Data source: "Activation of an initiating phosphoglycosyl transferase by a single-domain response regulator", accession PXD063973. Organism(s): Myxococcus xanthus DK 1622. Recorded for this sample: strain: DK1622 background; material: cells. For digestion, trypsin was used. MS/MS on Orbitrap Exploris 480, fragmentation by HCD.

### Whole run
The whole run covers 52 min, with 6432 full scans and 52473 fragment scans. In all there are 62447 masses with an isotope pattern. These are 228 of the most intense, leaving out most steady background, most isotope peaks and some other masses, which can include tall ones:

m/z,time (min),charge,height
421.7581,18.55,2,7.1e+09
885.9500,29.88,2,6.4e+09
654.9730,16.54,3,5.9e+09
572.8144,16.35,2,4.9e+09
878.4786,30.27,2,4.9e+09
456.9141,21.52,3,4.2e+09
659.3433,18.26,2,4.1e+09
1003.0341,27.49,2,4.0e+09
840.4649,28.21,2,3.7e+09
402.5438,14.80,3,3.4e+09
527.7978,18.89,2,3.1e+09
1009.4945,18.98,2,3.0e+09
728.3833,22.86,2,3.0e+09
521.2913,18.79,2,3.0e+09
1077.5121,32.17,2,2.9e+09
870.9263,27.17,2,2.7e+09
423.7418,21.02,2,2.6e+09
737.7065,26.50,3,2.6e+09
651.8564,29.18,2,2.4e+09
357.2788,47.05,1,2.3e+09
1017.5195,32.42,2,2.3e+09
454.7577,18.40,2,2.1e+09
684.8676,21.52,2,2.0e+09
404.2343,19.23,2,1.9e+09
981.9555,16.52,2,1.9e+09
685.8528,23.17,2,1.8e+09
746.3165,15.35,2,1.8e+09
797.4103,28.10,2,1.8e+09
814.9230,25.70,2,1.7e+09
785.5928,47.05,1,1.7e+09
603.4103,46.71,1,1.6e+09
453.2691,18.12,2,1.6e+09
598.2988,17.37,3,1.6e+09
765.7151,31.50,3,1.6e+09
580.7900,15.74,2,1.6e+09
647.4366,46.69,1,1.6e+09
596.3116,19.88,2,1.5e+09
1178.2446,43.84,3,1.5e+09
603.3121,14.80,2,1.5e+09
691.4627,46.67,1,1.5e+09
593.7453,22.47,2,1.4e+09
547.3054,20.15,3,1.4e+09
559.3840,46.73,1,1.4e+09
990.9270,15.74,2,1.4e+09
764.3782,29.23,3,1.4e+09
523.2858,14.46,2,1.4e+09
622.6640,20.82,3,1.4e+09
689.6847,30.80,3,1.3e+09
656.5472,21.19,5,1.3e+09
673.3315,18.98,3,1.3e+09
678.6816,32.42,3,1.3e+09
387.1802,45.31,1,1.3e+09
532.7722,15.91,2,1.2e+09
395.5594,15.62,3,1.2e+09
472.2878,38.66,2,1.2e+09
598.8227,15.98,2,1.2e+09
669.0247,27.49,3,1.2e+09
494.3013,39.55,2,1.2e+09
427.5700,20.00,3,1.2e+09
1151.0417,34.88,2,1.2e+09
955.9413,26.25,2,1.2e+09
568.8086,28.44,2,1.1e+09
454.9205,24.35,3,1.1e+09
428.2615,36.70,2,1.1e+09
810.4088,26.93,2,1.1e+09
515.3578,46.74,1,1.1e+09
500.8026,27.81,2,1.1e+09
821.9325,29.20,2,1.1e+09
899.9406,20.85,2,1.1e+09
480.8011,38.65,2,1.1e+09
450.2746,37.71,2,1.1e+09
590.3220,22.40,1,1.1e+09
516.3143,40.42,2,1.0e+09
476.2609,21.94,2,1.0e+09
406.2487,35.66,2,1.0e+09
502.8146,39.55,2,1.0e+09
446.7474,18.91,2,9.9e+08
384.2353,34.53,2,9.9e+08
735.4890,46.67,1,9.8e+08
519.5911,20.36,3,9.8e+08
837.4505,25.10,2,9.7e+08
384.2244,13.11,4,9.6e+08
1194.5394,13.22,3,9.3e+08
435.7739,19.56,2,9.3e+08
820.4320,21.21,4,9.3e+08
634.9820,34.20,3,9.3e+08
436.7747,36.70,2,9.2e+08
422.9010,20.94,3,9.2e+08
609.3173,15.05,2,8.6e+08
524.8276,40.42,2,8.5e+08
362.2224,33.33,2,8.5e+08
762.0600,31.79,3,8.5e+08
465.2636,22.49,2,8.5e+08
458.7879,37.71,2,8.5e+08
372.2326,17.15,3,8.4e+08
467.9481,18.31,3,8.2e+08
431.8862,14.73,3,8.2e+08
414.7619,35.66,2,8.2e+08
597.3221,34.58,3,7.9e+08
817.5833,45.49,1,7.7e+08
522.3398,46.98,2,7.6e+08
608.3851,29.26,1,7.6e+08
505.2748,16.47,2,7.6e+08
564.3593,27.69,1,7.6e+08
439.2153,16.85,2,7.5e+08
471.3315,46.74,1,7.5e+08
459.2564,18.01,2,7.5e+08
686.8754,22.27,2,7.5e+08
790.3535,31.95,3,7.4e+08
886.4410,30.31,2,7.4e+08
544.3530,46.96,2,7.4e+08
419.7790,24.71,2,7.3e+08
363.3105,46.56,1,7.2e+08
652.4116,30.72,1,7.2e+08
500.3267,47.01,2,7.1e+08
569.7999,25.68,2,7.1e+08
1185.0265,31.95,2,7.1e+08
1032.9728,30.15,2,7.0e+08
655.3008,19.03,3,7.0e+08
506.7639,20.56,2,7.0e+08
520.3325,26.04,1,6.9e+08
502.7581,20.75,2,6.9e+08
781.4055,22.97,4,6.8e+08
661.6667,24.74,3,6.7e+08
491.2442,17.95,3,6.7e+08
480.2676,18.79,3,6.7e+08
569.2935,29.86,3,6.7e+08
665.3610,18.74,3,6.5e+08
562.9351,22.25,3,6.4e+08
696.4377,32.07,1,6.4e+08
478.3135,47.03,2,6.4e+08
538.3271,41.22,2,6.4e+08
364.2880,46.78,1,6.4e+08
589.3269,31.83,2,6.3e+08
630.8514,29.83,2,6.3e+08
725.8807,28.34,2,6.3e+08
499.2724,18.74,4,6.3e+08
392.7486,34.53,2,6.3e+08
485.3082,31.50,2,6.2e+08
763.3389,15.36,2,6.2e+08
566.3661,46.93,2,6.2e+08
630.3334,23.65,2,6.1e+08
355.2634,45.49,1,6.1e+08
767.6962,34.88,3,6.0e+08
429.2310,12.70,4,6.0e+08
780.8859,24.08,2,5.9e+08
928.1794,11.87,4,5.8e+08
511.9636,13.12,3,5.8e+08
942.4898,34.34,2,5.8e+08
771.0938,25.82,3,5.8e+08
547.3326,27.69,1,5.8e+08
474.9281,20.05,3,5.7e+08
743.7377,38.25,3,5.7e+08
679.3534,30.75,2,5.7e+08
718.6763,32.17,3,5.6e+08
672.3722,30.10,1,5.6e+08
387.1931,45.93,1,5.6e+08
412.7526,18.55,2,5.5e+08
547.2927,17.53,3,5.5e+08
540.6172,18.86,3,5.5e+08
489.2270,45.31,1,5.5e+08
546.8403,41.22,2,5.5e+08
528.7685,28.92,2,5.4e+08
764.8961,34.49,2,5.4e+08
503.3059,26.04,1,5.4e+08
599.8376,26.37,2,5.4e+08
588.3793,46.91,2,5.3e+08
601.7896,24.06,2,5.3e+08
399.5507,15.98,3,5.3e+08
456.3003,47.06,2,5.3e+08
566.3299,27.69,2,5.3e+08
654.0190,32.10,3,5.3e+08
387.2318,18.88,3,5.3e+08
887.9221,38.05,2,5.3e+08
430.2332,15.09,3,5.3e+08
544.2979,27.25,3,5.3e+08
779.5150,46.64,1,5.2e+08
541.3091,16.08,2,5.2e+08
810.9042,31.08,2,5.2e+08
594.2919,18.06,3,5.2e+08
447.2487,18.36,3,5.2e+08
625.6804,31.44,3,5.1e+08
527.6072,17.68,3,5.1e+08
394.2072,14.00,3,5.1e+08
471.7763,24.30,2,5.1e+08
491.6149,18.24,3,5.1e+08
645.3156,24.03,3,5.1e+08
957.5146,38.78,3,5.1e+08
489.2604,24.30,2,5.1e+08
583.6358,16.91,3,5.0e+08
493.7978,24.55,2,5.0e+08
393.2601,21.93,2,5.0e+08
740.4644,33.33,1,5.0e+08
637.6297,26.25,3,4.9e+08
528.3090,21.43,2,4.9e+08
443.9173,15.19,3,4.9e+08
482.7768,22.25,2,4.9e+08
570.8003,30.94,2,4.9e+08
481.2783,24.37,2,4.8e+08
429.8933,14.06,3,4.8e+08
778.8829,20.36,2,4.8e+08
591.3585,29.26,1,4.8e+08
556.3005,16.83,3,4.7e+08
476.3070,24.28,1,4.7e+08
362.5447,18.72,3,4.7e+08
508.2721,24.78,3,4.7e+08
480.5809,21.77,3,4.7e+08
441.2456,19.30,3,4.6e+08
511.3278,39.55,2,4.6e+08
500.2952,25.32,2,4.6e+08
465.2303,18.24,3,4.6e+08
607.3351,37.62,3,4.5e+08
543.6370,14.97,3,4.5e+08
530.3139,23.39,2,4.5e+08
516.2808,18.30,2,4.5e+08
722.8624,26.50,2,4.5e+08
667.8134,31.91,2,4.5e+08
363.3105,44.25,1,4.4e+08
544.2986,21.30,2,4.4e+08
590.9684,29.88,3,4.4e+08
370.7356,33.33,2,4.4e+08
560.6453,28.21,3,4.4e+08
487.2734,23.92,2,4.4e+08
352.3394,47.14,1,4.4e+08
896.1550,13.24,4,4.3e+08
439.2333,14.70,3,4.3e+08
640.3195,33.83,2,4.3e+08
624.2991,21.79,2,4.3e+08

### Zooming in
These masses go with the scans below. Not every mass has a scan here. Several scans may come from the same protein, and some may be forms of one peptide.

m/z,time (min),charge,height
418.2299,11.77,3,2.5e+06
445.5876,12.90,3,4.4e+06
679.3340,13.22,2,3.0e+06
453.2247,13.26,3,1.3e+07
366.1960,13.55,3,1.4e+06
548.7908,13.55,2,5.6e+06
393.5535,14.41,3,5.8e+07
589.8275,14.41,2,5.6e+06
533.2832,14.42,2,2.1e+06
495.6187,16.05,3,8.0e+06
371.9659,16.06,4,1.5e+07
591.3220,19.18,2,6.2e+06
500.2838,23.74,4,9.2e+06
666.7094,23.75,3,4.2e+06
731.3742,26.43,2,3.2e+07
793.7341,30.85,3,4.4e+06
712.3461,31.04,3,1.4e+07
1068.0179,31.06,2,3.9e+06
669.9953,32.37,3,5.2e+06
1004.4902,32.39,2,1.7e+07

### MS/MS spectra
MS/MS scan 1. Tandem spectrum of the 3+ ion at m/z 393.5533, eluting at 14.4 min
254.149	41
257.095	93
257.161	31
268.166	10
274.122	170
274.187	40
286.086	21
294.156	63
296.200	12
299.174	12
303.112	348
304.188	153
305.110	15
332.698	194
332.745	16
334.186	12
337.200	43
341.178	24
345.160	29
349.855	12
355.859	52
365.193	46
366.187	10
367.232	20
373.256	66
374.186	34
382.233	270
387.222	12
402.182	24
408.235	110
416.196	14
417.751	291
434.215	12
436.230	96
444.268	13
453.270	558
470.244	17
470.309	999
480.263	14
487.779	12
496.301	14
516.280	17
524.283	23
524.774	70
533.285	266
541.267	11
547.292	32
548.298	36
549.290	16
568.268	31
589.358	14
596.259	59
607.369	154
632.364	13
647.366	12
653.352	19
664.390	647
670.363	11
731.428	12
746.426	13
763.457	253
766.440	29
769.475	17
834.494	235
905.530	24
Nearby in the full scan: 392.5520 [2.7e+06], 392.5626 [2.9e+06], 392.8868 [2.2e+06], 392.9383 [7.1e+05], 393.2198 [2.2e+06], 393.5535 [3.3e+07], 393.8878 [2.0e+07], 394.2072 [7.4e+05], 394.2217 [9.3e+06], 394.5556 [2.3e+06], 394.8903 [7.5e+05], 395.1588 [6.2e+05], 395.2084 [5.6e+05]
Best candidate: LC(cam)AAVGHPVVR
Assignment confidence: confident
From: Pseudouridine synthase (rluB, Q1D5Q2)
Assigned peaks:
y(2)	274.187
y(3)	373.256
y(4)	470.309
y(5)	607.369
y(5) 2+	304.188
y(6)	664.390
y(6) 2+	332.698
y(7)	763.457
y(7) 2+	382.233
y(8)	834.494
y(8) 2+	417.751
y(9)	905.530
y(9) 2+	453.270
y(10) 2+	533.285
y(10) 3+	355.859
b(2)	274.122
b(3)	345.160
b(4)	416.196
y(2)-NH3	257.161
y(6)-NH3	647.366
y(7)-NH3	746.426
y(10)-NH3 2+	524.774
int. VGH	294.156
int. AAVG	299.174
int. C(cam)AA	303.112
int. HPV	334.186
int. AVGH	365.193
int. C(cam)AAV	402.182

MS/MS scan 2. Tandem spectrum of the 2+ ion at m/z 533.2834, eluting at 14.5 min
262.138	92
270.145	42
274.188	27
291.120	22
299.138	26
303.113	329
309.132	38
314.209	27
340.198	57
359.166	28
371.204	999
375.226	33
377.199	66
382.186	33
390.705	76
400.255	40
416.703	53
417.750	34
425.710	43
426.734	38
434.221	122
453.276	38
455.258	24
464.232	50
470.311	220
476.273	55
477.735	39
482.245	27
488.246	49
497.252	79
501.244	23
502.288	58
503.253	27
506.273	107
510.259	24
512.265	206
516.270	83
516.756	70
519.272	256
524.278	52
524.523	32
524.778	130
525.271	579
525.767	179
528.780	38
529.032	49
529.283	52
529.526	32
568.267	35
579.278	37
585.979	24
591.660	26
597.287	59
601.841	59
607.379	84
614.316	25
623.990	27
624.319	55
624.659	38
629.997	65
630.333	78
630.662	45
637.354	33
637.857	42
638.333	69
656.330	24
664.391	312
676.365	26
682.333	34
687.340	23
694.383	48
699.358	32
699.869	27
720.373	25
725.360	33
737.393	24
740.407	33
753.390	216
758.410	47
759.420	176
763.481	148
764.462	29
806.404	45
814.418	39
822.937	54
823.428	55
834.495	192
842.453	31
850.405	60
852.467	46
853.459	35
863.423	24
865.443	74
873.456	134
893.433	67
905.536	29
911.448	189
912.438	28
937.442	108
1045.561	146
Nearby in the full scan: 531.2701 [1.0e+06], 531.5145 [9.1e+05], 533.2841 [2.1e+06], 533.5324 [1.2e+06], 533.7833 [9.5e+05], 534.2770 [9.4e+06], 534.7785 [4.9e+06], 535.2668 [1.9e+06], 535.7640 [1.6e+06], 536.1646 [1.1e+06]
Relative to scan 1, this peptide measures about 113.09 Da lighter. The two peak together, so the shorter may have broken off the longer in the ion source. Recurring here: that scan's y(2), y(4), y(5), y(6), y(8), y(8) 2+, y(9) and y(9) 2+. Moved by the same mass: that scan's b(4) to 303.113 (b(3) here).
Best candidate: C(cam)AAVGHPVVR
Assignment confidence: confident
From: Pseudouridine synthase (rluB, Q1D5Q2)
Assigned peaks:
y(2)	274.188
y(4)	470.311
y(5)	607.379
y(6)	664.391
y(8)	834.495
y(8) 2+	417.750
y(9)	905.536
y(9) 2+	453.276
b(3)	303.113
b(9)-H2O	873.456
precursor-H2O 2+	524.278
precursor-NH3 2+	524.778

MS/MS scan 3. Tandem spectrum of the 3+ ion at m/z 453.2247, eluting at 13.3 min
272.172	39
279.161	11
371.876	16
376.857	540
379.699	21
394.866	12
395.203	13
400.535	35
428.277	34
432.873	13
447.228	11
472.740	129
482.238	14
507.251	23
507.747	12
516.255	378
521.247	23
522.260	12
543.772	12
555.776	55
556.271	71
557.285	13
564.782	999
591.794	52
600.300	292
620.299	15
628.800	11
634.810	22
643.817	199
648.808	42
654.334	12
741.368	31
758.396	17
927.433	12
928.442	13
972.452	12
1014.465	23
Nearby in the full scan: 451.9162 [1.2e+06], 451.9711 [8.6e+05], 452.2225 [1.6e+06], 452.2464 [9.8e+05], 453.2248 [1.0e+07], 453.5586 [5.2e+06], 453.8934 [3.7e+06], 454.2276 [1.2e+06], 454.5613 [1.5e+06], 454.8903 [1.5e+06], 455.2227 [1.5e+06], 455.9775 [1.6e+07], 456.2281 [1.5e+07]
Best candidate: ASAPSWSNERPR
Assignment confidence: confident
From: Pseudouridine synthase (rluB, Q1D5Q2)
Assigned peaks:
y(2)	272.172
y(3)	428.277
y(4) 2+	279.161
y(6)	758.396
y(6) 2+	379.699
y(7) 2+	472.740
y(8) 2+	516.255
y(9) 2+	564.782
y(9) 3+	376.857
y(10) 2+	600.300
y(10) 3+	400.535
y(11) 2+	643.817
y(5)-NH3	654.334
y(6)-NH3	741.368
y(8)-H2O 2+	507.251
y(8)-NH3 2+	507.747
y(9)-H2O 2+	555.776
y(9)-NH3 2+	556.271
y(11)-H2O 2+	634.810

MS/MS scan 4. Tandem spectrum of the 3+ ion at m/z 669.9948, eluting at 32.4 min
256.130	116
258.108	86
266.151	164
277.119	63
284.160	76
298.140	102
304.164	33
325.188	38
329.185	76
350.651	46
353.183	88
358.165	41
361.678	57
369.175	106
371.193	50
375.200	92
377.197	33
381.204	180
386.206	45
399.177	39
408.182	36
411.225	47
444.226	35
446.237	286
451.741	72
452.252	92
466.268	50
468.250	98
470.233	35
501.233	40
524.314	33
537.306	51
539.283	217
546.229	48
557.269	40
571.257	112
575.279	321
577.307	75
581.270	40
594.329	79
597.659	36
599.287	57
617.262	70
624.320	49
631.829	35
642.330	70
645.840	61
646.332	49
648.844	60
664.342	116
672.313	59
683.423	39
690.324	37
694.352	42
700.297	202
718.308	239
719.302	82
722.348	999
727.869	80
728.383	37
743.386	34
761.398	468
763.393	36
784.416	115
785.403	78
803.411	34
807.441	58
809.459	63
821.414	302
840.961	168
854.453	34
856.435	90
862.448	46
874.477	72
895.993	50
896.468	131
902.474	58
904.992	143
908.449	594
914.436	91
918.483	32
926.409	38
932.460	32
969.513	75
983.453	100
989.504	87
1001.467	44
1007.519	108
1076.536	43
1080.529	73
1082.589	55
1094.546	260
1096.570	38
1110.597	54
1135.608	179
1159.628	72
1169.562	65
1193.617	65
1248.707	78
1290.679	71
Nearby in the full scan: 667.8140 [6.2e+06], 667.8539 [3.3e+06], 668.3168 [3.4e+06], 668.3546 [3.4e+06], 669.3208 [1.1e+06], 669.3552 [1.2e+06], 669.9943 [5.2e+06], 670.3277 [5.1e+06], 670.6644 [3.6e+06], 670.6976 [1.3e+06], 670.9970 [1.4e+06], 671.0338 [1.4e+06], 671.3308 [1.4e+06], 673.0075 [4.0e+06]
Best candidate: LEDGMATPVSVSVFEAAER
Assignment confidence: confident
From: Pseudouridine synthase (rluB, Q1D5Q2)
Assigned peaks:
y(2)	304.164
y(3)	375.200
y(4)	446.237
y(5)	575.279
y(6)	722.348
y(6) 2+	361.678
y(7)	821.414
y(8)	908.449
y(9)	1007.519
y(10)	1094.546
y(11)	1193.617
y(12)	1290.679
y(12) 2+	645.840
b(3)	358.165
b(5)	546.229
b(6)	617.262
b(7)	718.308
b(9)	914.436
b(10)	1001.467
y(5)-H2O	557.269
y(7)-H2O	803.411
y(9)-H2O	989.504
y(10)-H2O	1076.536
b(7)-H2O	700.297
b(10)-H2O	983.453
b(12)-H2O	1169.562
int. PVS-H2O	266.151
int. FE	277.119
int. PVS	284.160

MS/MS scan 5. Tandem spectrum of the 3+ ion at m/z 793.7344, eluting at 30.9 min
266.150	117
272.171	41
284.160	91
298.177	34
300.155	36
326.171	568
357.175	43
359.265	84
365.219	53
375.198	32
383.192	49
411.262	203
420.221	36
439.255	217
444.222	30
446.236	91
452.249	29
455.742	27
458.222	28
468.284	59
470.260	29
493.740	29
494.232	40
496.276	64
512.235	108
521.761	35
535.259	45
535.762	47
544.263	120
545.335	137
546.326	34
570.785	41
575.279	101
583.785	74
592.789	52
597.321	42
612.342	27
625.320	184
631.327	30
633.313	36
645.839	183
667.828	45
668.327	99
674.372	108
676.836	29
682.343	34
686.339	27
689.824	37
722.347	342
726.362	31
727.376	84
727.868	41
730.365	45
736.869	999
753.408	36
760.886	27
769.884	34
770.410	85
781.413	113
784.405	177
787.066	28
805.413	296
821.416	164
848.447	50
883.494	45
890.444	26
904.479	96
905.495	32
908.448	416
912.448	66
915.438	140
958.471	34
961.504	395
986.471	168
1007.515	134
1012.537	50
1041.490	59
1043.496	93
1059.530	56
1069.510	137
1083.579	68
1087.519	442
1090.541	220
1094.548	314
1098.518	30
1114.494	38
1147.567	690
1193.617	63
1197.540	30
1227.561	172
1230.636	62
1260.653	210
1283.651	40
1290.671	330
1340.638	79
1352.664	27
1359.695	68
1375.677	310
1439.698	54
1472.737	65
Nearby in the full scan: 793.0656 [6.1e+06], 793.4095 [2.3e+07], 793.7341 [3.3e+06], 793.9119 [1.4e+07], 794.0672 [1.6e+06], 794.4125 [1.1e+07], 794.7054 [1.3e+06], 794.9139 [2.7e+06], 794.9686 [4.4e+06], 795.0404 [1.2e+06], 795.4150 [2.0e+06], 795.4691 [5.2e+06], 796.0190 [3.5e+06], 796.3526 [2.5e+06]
Best candidate: GGVRLEDGMATPVSVSVFEAAER picked at isotope +2
Assignment confidence: confident
From: Pseudouridine synthase (rluB, Q1D5Q2)
Assigned peaks:
y(3)	375.198
y(4)	446.236
y(5)	575.279
y(6)	722.347
y(7)	821.416
y(8)	908.448
y(9)	1007.515
y(10)	1094.548
y(11)	1193.617
y(12)	1290.671
y(12) 2+	645.839
b(6)	612.342
b(7)	727.376
b(9)	915.438
b(9) 2+	458.222
b(10)	986.471
b(10) 2+	493.740
b(11)	1087.519
b(11) 2+	544.263
b(12) 2+	592.789
b(13)	1283.651
y(8)-H2O	890.444
b(11)-H2O	1069.510
b(11)-H2O 2+	535.259
b(12)-H2O 2+	583.785
b(14)-H2O	1352.664
b(14)-H2O 2+	676.836
b(16)-H2O 2+	769.884
a(11)	1059.530
precursor-H2O 3+	787.066
int. PVS-H2O	266.150
int. PVS	284.160
int. TPV	298.177
int. PVSVS	470.260
b(11)-H2O 2+ M+1	535.762

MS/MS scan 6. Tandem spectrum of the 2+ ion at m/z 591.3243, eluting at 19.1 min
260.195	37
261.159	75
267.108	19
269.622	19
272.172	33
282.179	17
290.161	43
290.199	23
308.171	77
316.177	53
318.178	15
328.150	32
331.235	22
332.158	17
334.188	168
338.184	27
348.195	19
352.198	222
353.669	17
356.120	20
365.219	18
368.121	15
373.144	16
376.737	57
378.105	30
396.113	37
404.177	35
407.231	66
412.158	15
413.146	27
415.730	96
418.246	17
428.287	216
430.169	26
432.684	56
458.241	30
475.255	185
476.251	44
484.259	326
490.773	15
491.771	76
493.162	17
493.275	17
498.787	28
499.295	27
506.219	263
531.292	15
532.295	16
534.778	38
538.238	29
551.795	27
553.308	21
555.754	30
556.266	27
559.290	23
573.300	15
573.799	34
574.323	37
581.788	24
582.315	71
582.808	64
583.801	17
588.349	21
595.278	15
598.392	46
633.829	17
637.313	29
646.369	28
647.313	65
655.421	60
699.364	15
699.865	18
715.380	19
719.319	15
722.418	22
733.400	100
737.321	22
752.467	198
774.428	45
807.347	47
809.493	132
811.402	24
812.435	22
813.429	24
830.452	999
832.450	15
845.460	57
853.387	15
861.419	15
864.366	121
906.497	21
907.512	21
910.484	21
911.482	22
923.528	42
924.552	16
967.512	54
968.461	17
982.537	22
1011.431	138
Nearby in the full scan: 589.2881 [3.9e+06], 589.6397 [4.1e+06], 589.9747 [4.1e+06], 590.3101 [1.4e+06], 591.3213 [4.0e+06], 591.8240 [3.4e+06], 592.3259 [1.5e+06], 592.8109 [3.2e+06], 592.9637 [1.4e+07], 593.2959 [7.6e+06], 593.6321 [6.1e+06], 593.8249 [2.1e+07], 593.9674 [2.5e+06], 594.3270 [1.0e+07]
Best candidate: LTHPSFQVPR
Assignment confidence: confident
From: Pseudouridine synthase (rluB, Q1D5Q2)
Assigned peaks:
y(2)	272.172
y(4)	499.295
y(5)	646.369
y(6)	733.400
y(7)	830.452
y(7) 2+	415.730
y(8)	967.512
y(8) 2+	484.259
y(9) 2+	534.778
b(3)	352.198
b(8)	910.484
y(7)-H2O	812.435
y(7)-NH3	813.429
y(8)-H2O 2+	475.255
b(3)-H2O	334.188
precursor-H2O 2+	582.315
precursor-NH3 2+	582.808
int. PSF	332.158
int. PSFQV	559.290
b(8) M+1	911.482

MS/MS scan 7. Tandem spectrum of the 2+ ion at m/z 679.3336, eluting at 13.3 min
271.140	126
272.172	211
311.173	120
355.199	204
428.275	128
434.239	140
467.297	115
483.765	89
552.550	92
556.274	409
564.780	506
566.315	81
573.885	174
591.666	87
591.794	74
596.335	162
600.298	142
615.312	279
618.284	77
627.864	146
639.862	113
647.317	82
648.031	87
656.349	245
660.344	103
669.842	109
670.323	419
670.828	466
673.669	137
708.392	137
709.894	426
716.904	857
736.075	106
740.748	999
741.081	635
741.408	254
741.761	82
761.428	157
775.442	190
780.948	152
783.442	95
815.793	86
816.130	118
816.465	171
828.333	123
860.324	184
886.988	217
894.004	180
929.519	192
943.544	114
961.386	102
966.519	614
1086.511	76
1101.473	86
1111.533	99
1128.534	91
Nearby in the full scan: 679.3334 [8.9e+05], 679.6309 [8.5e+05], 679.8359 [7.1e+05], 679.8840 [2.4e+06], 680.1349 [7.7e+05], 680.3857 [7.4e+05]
The same neutral mass as scan 3, in a different charge state and at about the same time. Shared peaks include scan 3's y(2), y(3), y(9) 2+ and y(10) 2+.
Best candidate: ASAPSWSNERPR
Assignment confidence: fairly confident
From: Pseudouridine synthase (rluB, Q1D5Q2)
Assigned peaks:
y(2)	272.172
y(3)	428.275
y(9)	1128.534
y(9) 2+	564.780
y(10) 2+	600.298
b(10)	1086.511
y(9)-NH3	1111.533
y(9)-NH3 2+	556.274
y(10)-NH3 2+	591.794
precursor-H2O 2+	670.323
precursor-NH3 2+	670.828

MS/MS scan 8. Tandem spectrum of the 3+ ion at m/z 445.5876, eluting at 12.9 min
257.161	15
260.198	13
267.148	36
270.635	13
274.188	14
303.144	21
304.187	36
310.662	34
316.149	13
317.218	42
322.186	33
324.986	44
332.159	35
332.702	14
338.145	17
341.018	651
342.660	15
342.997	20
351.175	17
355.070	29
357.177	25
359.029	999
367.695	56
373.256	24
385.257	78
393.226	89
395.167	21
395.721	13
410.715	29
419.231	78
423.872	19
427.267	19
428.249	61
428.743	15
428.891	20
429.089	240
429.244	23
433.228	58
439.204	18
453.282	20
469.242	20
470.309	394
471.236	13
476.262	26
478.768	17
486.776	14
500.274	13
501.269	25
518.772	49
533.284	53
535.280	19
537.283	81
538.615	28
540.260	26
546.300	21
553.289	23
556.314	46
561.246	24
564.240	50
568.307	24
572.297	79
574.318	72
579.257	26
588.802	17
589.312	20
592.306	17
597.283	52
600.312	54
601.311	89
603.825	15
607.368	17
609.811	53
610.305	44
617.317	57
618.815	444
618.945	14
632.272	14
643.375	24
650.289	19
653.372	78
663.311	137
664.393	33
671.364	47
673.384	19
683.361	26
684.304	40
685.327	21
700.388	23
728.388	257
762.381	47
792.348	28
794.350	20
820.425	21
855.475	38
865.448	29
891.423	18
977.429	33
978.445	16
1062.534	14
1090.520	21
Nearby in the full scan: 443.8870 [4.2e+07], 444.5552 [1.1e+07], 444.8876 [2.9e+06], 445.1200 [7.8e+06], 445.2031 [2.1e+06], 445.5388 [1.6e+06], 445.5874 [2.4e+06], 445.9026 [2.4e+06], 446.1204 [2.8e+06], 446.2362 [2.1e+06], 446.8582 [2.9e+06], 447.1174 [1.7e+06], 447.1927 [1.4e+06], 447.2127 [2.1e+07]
Compared with scan 1, the neutral mass is about 156.10 Da heavier. The peaks in common include scan 1's y(2), y(3), y(4), y(5), y(5) 2+, y(6), y(6) 2+ and y(10) 2+. Shifted by that mass: scan 1's b(4) to 572.297 (b(5) here).
Best candidate: RLC(cam)AAVGHPVVR
Assignment confidence: confident
From: Pseudouridine synthase (rluB, Q1D5Q2)
Assigned peaks:
y(2)	274.188
y(3)	373.256
y(4)	470.309
y(5)	607.368
y(5) 2+	304.187
y(6)	664.393
y(6) 2+	332.702
y(10) 2+	533.284
b(5)	572.297
b(6)	671.364
b(7)	728.388
b(8)	865.448
b(8) 2+	433.228
y(2)-NH3	257.161
y(4)-NH3	453.282
a(6)	643.375
a(7)	700.388
Apparently also in the isolation window: AEHGPSASGM(ox)AFR (3+), giving y(2) 322.186, b(3) 338.145, y(3) 393.226, b(4) 395.167, y(4) 540.260, b(6) 579.257, y(5) 597.283, b(7) 650.289

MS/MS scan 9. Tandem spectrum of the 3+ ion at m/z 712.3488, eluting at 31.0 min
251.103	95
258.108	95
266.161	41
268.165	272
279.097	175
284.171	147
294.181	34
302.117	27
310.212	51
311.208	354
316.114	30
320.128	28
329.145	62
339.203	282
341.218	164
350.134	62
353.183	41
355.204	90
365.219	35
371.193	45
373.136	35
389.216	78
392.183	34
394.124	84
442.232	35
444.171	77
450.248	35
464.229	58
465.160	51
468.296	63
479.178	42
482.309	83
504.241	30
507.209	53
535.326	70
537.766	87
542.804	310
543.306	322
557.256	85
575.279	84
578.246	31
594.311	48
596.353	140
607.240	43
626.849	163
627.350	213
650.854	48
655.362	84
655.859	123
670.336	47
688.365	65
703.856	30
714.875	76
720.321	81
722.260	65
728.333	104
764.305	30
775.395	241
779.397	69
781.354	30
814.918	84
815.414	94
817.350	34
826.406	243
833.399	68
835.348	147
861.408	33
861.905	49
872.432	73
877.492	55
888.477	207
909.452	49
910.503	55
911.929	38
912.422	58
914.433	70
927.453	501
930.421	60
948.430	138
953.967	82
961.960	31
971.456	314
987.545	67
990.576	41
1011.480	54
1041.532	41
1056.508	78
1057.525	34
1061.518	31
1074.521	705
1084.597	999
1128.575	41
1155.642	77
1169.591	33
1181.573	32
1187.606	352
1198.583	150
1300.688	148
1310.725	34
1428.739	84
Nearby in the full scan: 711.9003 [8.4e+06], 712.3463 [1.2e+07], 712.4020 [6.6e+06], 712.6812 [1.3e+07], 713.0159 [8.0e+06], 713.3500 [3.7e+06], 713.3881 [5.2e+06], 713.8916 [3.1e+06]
Best candidate: LDYDAEGALLFTDDGALAHK
Assignment confidence: confident
From: Pseudouridine synthase (rluB, Q1D5Q2)
Assigned peaks:
y(2)	284.171
y(3)	355.204
y(4)	468.296
y(6)	596.353
y(8)	826.406
y(9)	927.453
y(9) 2+	464.229
y(10)	1074.521
y(10) 2+	537.766
y(11)	1187.606
y(11) 2+	594.311
y(12)	1300.688
y(12) 2+	650.854
y(14)	1428.739
y(14) 2+	714.875
y(15) 2+	779.397
y(16) 2+	814.918
y(17) 2+	872.432
y(18) 2+	953.967
y(19) 2+	1011.480
b(3)	392.183
b(4)	507.209
b(5)	578.246
b(7)	764.305
b(8)	835.348
b(9)	948.430
b(10)	1061.518
y(2)-H2O	266.161
y(9)-H2O	909.452
y(10)-H2O	1056.508
y(11)-H2O	1169.591
b(9)-H2O	930.421
int. AEG	258.108
int. DAE	316.114
int. AEGA	329.145
int. YDA	350.134
int. EGAL	371.193
int. DAEG	373.136
int. DYD	394.124
int. DYDA	465.160
int. YDAE	479.178
y(16) 2+ M+1	815.414
Apparently also in the isolation window: LGPAPVISLADVDR (2+), giving b(3) 268.165, b(4) 339.203, y(3) 389.216, y(4) 504.241, b(6) 535.326, y(5) 575.279, y(6) 688.365, y(7) 775.395, y(8) 888.477, y(9) 987.545, y(10) 1084.597, y(11) 1155.642

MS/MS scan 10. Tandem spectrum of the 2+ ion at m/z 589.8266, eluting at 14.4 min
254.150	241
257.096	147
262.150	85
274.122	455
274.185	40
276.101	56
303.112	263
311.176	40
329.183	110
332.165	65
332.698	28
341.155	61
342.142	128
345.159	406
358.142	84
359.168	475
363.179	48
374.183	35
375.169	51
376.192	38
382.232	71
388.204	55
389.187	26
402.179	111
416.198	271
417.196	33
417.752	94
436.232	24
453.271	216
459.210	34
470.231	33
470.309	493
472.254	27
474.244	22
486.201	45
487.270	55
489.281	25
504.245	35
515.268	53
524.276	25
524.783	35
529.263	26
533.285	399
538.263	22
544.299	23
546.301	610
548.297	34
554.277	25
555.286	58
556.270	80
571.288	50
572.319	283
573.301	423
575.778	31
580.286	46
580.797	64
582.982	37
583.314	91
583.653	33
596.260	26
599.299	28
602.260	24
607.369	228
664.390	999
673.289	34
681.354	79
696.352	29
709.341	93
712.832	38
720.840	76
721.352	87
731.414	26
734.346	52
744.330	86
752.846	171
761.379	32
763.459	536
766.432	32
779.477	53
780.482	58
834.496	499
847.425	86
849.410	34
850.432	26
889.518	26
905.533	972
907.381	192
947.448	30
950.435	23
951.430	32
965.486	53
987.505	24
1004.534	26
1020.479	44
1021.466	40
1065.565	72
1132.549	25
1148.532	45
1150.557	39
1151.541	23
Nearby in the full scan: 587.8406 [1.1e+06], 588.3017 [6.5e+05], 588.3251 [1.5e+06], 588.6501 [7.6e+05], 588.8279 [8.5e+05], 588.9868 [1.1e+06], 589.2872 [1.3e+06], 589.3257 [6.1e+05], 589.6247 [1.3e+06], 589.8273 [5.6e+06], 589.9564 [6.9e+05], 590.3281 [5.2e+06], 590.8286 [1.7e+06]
The same neutral mass as scan 1, at another charge and at about the same time. The peaks in common include scan 1's y(6) 2+, y(7), y(7) 2+, y(8), y(8) 2+, y(9), y(9) 2+ and y(10) 2+.
Best candidate: LC(cam)AAVGHPVVR
Assignment confidence: confident
From: Pseudouridine synthase (rluB, Q1D5Q2)
Assigned peaks:
y(2)	274.185
y(4)	470.309
y(5)	607.369
y(6)	664.390
y(6) 2+	332.698
y(7)	763.459
y(7) 2+	382.232
y(8)	834.496
y(8) 2+	417.752
y(9)	905.533
y(9) 2+	453.271
y(10)	1065.565
y(10) 2+	533.285
b(2)	274.122
b(3)	345.159
b(4)	416.198
b(5)	515.268
b(7)	709.341
b(10)	1004.534
b(6)-H2O	554.277
a(4)	388.204
a(5)	487.270
a(7)	681.354
int. C(cam)AA	303.112
int. C(cam)AAV	402.179

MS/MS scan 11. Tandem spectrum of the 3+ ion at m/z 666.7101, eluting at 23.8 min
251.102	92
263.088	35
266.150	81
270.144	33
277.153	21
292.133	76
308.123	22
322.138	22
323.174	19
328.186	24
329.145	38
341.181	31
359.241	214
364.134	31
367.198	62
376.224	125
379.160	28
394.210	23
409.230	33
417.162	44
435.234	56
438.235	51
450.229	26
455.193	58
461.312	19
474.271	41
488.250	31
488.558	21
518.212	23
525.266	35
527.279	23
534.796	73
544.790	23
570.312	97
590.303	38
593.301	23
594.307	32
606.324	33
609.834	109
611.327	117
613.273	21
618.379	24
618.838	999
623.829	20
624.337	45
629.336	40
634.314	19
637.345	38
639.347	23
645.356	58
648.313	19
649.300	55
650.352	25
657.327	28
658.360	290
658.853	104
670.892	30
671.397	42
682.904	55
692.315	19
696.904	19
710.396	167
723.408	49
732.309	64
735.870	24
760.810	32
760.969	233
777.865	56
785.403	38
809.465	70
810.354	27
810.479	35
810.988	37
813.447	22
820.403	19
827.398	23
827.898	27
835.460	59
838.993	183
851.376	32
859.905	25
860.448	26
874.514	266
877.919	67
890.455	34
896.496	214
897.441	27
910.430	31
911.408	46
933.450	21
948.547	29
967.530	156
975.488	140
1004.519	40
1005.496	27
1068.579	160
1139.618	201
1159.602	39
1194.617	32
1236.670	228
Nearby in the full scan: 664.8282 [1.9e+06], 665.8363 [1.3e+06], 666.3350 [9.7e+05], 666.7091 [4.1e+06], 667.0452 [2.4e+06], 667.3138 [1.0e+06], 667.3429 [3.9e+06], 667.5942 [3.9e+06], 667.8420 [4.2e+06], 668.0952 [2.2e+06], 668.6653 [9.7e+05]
Best candidate: SYAGVGVEGLRPGELRPLK
Assignment confidence: leaning
From: Pseudouridine synthase (rluB, Q1D5Q2), if the peptide is right
Assigned peaks:
y(11) 2+	618.379
y(12) 2+	682.904
y(15) 2+	810.479
y(16) 2+	838.993
y(17) 2+	874.514
b(2)	251.102
b(3)	322.138
b(4)	379.160
b(7)	634.314
b(10)	933.450
a(7)	606.324
y(15) 2+ M+1	810.988

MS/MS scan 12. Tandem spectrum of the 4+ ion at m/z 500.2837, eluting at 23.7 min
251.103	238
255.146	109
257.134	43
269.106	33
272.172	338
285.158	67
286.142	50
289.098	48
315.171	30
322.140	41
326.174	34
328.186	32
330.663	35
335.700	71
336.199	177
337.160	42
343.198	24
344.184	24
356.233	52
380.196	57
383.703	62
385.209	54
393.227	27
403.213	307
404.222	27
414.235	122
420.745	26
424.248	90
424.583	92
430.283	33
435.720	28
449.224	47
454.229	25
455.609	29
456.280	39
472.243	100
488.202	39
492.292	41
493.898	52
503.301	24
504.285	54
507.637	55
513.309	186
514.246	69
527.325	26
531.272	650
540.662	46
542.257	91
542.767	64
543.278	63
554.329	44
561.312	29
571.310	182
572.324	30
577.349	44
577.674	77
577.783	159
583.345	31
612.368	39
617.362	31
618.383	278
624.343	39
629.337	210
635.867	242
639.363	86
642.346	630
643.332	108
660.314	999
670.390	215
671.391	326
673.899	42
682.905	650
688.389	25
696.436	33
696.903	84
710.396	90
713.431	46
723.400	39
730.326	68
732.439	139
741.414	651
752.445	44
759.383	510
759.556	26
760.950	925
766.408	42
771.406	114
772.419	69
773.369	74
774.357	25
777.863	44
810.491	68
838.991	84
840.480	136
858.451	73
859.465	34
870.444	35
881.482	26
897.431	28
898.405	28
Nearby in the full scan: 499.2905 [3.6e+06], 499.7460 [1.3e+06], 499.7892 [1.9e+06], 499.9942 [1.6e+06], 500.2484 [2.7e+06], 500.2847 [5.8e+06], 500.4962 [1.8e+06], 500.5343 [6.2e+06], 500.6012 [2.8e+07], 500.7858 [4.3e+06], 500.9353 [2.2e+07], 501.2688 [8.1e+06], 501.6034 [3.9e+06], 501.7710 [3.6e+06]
Best candidate: SYAGVGVEGLRPGELRPLK
Assignment confidence: fairly confident
From: Pseudouridine synthase (rluB, Q1D5Q2)
Assigned peaks:
y(11) 2+	618.383
y(12) 2+	682.905
y(12) 3+	455.609
y(13) 2+	732.439
y(14) 2+	760.950
y(14) 3+	507.637
y(15) 2+	810.491
y(15) 3+	540.662
y(16) 2+	838.991
y(17) 3+	583.345
b(2)	251.103
b(3)	322.140
y(12)-H2O 2+	673.899
int. AGVG	285.158
int. GVE	286.142
int. VGVE	385.209

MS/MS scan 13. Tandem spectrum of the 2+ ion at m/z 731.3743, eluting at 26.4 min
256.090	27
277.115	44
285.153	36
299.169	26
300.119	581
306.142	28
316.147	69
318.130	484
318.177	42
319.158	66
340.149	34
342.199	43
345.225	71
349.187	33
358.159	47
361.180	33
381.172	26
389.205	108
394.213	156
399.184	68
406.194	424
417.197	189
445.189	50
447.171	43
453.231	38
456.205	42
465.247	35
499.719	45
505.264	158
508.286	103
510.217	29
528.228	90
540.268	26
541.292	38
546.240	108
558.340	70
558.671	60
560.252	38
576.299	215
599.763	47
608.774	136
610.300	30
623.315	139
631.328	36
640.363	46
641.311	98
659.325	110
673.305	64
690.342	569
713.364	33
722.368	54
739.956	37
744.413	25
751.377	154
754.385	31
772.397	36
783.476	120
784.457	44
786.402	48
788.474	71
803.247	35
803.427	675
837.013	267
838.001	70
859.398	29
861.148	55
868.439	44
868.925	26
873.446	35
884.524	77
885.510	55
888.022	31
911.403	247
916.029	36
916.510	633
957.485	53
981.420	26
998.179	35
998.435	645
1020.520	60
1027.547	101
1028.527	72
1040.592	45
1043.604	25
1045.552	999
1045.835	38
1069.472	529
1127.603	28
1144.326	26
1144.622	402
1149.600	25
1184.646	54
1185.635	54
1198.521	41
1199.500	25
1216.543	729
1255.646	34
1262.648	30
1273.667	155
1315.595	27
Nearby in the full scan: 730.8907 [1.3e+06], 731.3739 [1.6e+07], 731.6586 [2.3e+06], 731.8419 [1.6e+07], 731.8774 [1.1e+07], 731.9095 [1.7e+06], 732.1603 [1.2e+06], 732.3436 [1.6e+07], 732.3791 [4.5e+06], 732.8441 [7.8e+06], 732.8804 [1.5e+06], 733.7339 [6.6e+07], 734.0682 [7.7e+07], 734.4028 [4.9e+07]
Best candidate: TSEVELLNAVSDGK
Assignment confidence: confident
From: Pseudouridine synthase (rluB, Q1D5Q2)
Assigned peaks:
y(3)	319.158
y(4)	406.194
y(5)	505.264
y(6)	576.299
y(7)	690.342
y(8)	803.427
y(9)	916.510
y(10)	1045.552
y(11)	1144.622
y(12)	1273.667
b(3)	318.130
b(4)	417.197
b(5)	546.240
b(6)	659.325
b(9)	957.485
y(8)-NH3	786.402
y(10)-H2O	1027.547
y(10)-NH3	1028.527
y(11)-NH3	1127.603
y(12)-H2O	1255.646
b(3)-H2O	300.119
b(4)-H2O	399.184
b(5)-H2O	528.228
b(6)-H2O	641.311
b(8)-H2O	868.439
a(4)	389.205
a(6)	631.328
precursor-H2O 2+	722.368
int. LNA	299.169
int. EVE-H2O	340.149
int. EVE	358.159
int. SEVE	445.189
Apparently also in the isolation window: FVFASC(cam)QDYIGR (2+), giving y(3) 345.225, b(3) 394.213, b(4) 465.247, y(4) 508.286, y(5) 623.315, y(6) 751.377, y(7) 911.403, y(8) 998.435, y(9) 1069.472, y(10) 1216.543

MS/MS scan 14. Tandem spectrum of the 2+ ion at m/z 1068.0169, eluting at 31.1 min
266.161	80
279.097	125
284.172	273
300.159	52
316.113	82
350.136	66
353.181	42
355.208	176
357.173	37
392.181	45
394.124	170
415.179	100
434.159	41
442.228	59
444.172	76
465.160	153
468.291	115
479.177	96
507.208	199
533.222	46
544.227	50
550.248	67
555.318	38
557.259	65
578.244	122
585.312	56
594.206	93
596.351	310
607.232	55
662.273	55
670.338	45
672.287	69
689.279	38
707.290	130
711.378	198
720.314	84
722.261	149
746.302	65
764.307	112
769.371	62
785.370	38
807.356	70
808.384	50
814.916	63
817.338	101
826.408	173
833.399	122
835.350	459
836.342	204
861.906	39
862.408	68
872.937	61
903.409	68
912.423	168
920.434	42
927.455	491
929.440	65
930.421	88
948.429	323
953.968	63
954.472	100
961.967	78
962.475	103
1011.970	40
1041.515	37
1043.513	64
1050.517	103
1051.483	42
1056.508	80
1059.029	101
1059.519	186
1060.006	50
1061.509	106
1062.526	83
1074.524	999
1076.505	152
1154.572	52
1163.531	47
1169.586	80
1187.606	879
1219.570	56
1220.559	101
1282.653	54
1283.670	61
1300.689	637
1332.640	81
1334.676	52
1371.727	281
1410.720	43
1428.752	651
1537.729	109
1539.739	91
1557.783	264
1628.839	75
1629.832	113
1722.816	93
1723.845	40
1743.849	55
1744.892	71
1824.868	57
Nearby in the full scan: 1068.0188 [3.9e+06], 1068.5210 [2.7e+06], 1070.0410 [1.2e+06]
Same neutral mass as scan 9, in a different charge state and at about the same time. Recurring here: that scan's y(8), y(9), y(10), y(11), y(12), y(14), y(16) 2+ and y(18) 2+.
Best candidate: LDYDAEGALLFTDDGALAHK
Assignment confidence: confident
From: Pseudouridine synthase (rluB, Q1D5Q2)
Assigned peaks:
y(2)	284.172
y(3)	355.208
y(4)	468.291
y(6)	596.351
y(7)	711.378
y(8)	826.408
y(9)	927.455
y(10)	1074.524
y(11)	1187.606
y(12)	1300.689
y(13)	1371.727
y(14)	1428.752
y(15)	1557.783
y(16)	1628.839
y(16) 2+	814.916
y(17)	1743.849
y(18) 2+	953.968
b(3)	392.181
b(4)	507.208
b(5)	578.244
b(6)	707.290
b(7)	764.307
b(8)	835.350
b(9)	948.429
b(10)	1061.509
y(2)-H2O	266.161
y(8)-H2O	808.384
y(10)-H2O	1056.508
y(11)-H2O	1169.586
y(12)-NH3	1283.670
y(14)-H2O	1410.720
b(6)-H2O	689.279
b(7)-H2O	746.302
b(8)-H2O	817.338
b(9)-H2O	930.421
b(10)-H2O	1043.513
a(5)	550.248
a(8)	807.356
a(9)	920.434
precursor-NH3 2+	1059.519
int. DY	279.097
int. DAE	316.113
int. YDA	350.136
int. DYD	394.124
int. DYDA	465.160
int. YDAE	479.177
y(18) 2+ M+1	954.472
y(16) M+1	1629.832

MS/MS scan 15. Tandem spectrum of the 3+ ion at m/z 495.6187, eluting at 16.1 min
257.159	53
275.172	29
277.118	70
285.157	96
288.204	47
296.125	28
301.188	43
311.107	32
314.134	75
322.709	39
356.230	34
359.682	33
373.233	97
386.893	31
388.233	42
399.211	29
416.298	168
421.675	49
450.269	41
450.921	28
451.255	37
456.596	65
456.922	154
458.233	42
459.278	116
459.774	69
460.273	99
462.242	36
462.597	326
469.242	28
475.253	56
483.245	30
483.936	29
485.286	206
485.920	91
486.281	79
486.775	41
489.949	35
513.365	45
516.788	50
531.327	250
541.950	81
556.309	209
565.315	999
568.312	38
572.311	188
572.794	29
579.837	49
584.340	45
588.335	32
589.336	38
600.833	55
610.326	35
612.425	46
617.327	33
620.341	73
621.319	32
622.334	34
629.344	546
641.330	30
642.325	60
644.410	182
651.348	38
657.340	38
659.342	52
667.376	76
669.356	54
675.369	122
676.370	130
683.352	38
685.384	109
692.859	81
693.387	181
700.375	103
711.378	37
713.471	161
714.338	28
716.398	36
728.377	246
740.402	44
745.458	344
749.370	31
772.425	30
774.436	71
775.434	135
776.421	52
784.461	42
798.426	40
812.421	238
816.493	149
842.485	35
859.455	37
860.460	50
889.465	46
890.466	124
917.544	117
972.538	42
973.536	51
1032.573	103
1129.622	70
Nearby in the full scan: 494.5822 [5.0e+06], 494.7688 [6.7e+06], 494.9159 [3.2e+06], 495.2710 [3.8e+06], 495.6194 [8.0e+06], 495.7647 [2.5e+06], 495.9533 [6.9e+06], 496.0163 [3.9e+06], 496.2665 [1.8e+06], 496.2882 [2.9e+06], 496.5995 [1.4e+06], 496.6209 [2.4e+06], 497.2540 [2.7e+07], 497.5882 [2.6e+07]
Best candidate: VKGAPDTATLDKLR
Assignment confidence: confident
From: Pseudouridine synthase (rluB, Q1D5Q2)
Assigned peaks:
y(2)	288.204
y(3)	416.298
y(4)	531.327
y(5)	644.410
y(5) 2+	322.709
y(6)	745.458
y(6) 2+	373.233
y(7)	816.493
y(8)	917.544
y(8) 2+	459.278
y(9)	1032.573
y(9) 2+	516.788
y(10)	1129.622
y(10) 2+	565.315
y(11) 2+	600.833
y(12) 2+	629.344
y(13) 2+	693.387
y(13) 3+	462.597
b(4)	356.230
b(6)	568.312
b(7)	669.356
b(8)	740.402
y(4)-H2O 2+	257.159
y(8)-H2O 2+	450.269
y(10)-H2O 2+	556.309
y(12)-H2O 2+	620.341
b(7)-H2O	651.348
precursor-NH3 3+	489.949
int. PDT-H2O	296.125
int. PDT	314.134
Apparently also in the isolation window: KVGDIATVQSPGGVR (3+), giving y(4) 388.233, y(5) 485.286, b(6) 584.340, b(7) 685.384, y(7) 700.375, b(8) 784.461

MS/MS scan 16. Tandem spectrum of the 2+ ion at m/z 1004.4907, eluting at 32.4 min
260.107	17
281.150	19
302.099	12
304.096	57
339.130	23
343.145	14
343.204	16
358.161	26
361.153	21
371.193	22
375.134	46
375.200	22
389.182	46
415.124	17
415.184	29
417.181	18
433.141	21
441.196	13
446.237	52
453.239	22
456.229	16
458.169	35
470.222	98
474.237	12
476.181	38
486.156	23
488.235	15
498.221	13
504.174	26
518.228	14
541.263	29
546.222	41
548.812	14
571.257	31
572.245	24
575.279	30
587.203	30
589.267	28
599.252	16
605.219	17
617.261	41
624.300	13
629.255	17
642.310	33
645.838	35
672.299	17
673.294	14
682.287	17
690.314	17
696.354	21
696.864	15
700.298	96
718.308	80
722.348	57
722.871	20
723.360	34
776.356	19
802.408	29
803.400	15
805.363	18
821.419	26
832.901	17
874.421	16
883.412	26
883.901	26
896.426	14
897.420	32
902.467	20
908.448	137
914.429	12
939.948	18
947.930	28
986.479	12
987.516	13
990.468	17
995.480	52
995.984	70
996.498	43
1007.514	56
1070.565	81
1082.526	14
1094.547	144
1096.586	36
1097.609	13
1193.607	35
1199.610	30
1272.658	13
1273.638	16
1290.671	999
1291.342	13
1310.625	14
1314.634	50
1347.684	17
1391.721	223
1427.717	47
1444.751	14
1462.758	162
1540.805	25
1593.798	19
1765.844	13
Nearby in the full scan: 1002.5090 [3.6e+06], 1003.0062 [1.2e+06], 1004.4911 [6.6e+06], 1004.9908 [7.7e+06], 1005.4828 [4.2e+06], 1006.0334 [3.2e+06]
Same neutral mass as scan 4, in a different charge state and at about the same time. Recurring here: that scan's y(6), y(7), y(8), y(9), y(10), y(11), y(12) and y(12) 2+.
Best candidate: LEDGMATPVSVSVFEAAER
Assignment confidence: confident
From: Pseudouridine synthase (rluB, Q1D5Q2)
Assigned peaks:
y(3)	375.200
y(4)	446.237
y(5)	575.279
y(6)	722.348
y(7)	821.419
y(8)	908.448
y(9)	1007.514
y(10)	1094.547
y(11)	1193.607
y(12)	1290.671
y(12) 2+	645.838
y(13)	1391.721
y(14)	1462.758
y(15)	1593.798
y(17)	1765.844
b(3)	358.161
b(4)	415.184
b(5)	546.222
b(6)	617.261
b(7)	718.308
b(9)	914.429
y(7)-H2O	803.400
y(12)-H2O	1272.658
y(12)-NH3	1273.638
y(14)-H2O	1444.751
y(14)-H2O 2+	722.871
y(14)-NH3 2+	723.360
y(17)-H2O 2+	874.421
b(6)-H2O	599.252
b(7)-H2O	700.298
b(9)-H2O	896.426
b(11)-H2O	1082.526
a(5)	518.228
a(6)	589.267
a(7)	690.314
precursor-H2O 2+	995.480
precursor-NH3 2+	995.984
int. GMA	260.107
int. EDG	302.099
int. DGM	304.096
int. GMAT	361.153
int. DGMA	375.134
int. EDGM	433.141

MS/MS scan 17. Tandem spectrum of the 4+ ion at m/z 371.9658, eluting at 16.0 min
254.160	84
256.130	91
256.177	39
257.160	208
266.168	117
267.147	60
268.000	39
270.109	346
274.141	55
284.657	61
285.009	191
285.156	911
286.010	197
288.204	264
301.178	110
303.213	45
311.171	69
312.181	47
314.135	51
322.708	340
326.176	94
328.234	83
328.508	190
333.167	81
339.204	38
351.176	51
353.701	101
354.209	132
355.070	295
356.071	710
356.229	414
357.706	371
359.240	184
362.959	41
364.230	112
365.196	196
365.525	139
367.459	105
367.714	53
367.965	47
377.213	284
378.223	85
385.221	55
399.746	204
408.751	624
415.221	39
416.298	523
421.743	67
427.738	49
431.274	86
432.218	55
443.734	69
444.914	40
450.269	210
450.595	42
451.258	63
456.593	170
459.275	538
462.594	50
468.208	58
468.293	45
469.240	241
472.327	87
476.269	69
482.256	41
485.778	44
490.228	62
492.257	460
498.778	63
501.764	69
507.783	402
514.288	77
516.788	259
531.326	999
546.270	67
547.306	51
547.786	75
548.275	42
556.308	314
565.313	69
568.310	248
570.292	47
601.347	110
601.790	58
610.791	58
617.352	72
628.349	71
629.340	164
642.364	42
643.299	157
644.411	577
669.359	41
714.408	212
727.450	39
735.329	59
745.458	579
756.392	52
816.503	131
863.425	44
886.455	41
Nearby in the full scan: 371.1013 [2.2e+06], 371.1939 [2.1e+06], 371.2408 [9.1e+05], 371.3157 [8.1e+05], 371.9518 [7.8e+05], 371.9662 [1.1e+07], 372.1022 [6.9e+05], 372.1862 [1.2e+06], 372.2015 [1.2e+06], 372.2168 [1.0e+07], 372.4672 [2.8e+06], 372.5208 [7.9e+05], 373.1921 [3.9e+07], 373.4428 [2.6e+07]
Same neutral mass as scan 15, at another charge and at about the same time. The peaks in common include scan 15's y(5) 2+, y(6), y(7), y(8) 2+, y(9) 2+, y(10) 2+, y(12) 2+ and y(13) 3+.
Best candidate: VKGAPDTATLDKLR
Assignment confidence: confident
From: Pseudouridine synthase (rluB, Q1D5Q2)
Assigned peaks:
y(2)	288.204
y(3)	416.298
y(4)	531.326
y(4) 2+	266.168
y(5)	644.411
y(5) 2+	322.708
y(6)	745.458
y(7)	816.503
y(7) 2+	408.751
y(8) 2+	459.275
y(9) 2+	516.788
y(10) 2+	565.313
y(10) 3+	377.213
y(12) 2+	629.340
y(13) 3+	462.594
b(4)	356.229
b(6)	568.310
b(6) 2+	284.657
b(7)	669.359
y(4)-H2O 2+	257.160
y(6)-H2O	727.450
y(6)-H2O 2+	364.230
y(7)-H2O 2+	399.746
y(8)-H2O 2+	450.269
y(9)-H2O 2+	507.783
y(10)-H2O 2+	556.308
b(4)-NH3	339.204
b(7)-H2O 2+	326.176
a(4)	328.234
precursor-NH3 4+	367.714
int. TAT-H2O	256.130
int. TAT	274.141
int. PDT	314.135
precursor-NH3 4+ M+1	367.965
Apparently also in the isolation window: MPGDPWQKR (3+), giving y(2) 303.213, y(3) 431.274, y(4) 617.352, y(5) 714.408, y(7) 886.455

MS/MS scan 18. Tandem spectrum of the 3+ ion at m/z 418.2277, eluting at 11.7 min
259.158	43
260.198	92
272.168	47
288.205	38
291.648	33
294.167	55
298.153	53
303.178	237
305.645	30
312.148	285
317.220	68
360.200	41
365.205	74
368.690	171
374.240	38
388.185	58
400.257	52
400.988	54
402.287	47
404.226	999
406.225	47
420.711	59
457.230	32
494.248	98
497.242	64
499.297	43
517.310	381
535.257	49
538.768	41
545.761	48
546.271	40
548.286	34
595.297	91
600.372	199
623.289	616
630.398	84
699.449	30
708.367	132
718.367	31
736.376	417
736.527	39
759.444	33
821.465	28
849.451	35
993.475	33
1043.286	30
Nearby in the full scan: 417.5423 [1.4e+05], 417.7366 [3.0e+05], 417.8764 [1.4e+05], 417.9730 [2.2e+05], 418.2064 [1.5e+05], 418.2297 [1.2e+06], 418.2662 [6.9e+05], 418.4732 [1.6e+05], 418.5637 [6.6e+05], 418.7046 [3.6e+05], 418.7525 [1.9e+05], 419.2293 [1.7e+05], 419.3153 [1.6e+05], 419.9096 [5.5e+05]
Best candidate: RHAEELITAGR
Assignment confidence: fairly confident
From: Pseudouridine synthase (rluB, Q1D5Q2)
Assigned peaks:
y(3)	303.178
y(4)	404.226
y(5)	517.310
y(5) 2+	259.158
y(6)	630.398
y(7)	759.444
b(2)	294.167
b(3)	365.205
b(4)	494.248
b(5)	623.289
b(5) 2+	312.148
b(6)	736.376
b(6) 2+	368.690
b(7)	849.451
y(5)-H2O	499.297
b(6)-H2O	718.367
a(5)	595.297
a(7)	821.465

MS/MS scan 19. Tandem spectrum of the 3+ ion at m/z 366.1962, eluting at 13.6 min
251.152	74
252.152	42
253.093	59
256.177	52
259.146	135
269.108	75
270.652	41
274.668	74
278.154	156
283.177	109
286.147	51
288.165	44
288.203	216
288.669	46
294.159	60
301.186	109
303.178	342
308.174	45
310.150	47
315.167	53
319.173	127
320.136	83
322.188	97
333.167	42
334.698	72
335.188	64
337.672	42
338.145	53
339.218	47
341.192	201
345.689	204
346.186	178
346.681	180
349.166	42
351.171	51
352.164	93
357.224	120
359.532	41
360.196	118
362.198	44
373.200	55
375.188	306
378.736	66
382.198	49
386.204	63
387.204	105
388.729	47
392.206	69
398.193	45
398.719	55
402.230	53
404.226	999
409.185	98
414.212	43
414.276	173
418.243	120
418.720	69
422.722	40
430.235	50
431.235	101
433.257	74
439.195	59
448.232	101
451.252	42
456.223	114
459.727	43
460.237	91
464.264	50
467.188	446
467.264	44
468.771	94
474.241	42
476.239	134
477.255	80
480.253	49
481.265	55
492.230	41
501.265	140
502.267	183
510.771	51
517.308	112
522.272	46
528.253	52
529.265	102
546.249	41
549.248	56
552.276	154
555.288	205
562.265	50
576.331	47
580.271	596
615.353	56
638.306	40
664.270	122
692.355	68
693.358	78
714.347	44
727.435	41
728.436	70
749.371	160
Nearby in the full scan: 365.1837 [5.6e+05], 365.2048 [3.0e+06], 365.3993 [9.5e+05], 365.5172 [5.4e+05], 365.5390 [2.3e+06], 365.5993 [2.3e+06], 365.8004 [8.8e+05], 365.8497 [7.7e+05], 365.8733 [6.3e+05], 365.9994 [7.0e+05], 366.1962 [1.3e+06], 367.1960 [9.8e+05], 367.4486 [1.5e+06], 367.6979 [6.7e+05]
Compared with scan 18, the neutral mass is about 156.09 Da lighter. Recurring here: scan 18's y(3), y(4) and y(5). Shifted by that mass: that scan's b(4) to 338.145 (b(3) here), b(5) to 467.188 (b(4) here), b(6) to 580.271 (b(5) here), b(7) to 693.358 (b(6) here).
Best candidate: HAEELITAGR
Assignment confidence: confident
From: Pseudouridine synthase (rluB, Q1D5Q2)
Assigned peaks:
y(3)	303.178
y(4)	404.226
y(5)	517.308
b(3)	338.145
b(4)	467.188
b(5)	580.271
b(6)	693.358
y(3)-NH3	286.147
b(3)-H2O	320.136
b(5)-H2O	562.265
a(3)	310.150
a(4)	439.195
a(5)	552.276
precursor-H2O 3+	360.196
Apparently also in the isolation window: NKPHVNIGTIGHVDHGK (5+), giving y(3) 341.192, y(4) 456.223, b(4) 477.255, y(5) 555.288, y(7) 749.371

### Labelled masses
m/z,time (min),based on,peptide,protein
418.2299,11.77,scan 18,RHAEELITAGR,rluB
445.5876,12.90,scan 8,RLC(cam)AAVGHPVVR,rluB
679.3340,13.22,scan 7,ASAPSWSNERPR,rluB
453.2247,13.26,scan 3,ASAPSWSNERPR,rluB
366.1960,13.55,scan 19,HAEELITAGR,rluB
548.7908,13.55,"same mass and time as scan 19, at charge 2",HAEELITAGR,rluB
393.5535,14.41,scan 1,LC(cam)AAVGHPVVR,rluB
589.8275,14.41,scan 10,LC(cam)AAVGHPVVR,rluB
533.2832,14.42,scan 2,C(cam)AAVGHPVVR,rluB
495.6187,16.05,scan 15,VKGAPDTATLDKLR,rluB
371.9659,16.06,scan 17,VKGAPDTATLDKLR,rluB
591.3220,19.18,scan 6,LTHPSFQVPR,rluB
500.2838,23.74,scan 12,SYAGVGVEGLRPGELRPLK,rluB
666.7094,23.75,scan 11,SYAGVGVEGLRPGELRPLK (uncertain),"rluB, if the peptide is right"
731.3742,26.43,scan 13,TSEVELLNAVSDGK,rluB
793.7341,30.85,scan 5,GGVRLEDGMATPVSVSVFEAAER picked at isotope +2,rluB
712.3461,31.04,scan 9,LDYDAEGALLFTDDGALAHK,rluB
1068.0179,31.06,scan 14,LDYDAEGALLFTDDGALAHK,rluB
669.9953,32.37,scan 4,LEDGMATPVSVSVFEAAER,rluB
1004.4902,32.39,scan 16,LEDGMATPVSVSVFEAAER,rluB

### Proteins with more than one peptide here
- Scans 1, 2, 3, 4, 5, 6, 7, 8, 9, 10, 12, 13, 14, 15, 16, 17, 18 and 19: 13 peptides of Pseudouridine synthase (rluB, Q1D5Q2). These scans cover residues 19-29, 105-134, 140-176, 194-205, 210-242 and 719-730 of its 745 residues. Scan 11 may belong here too.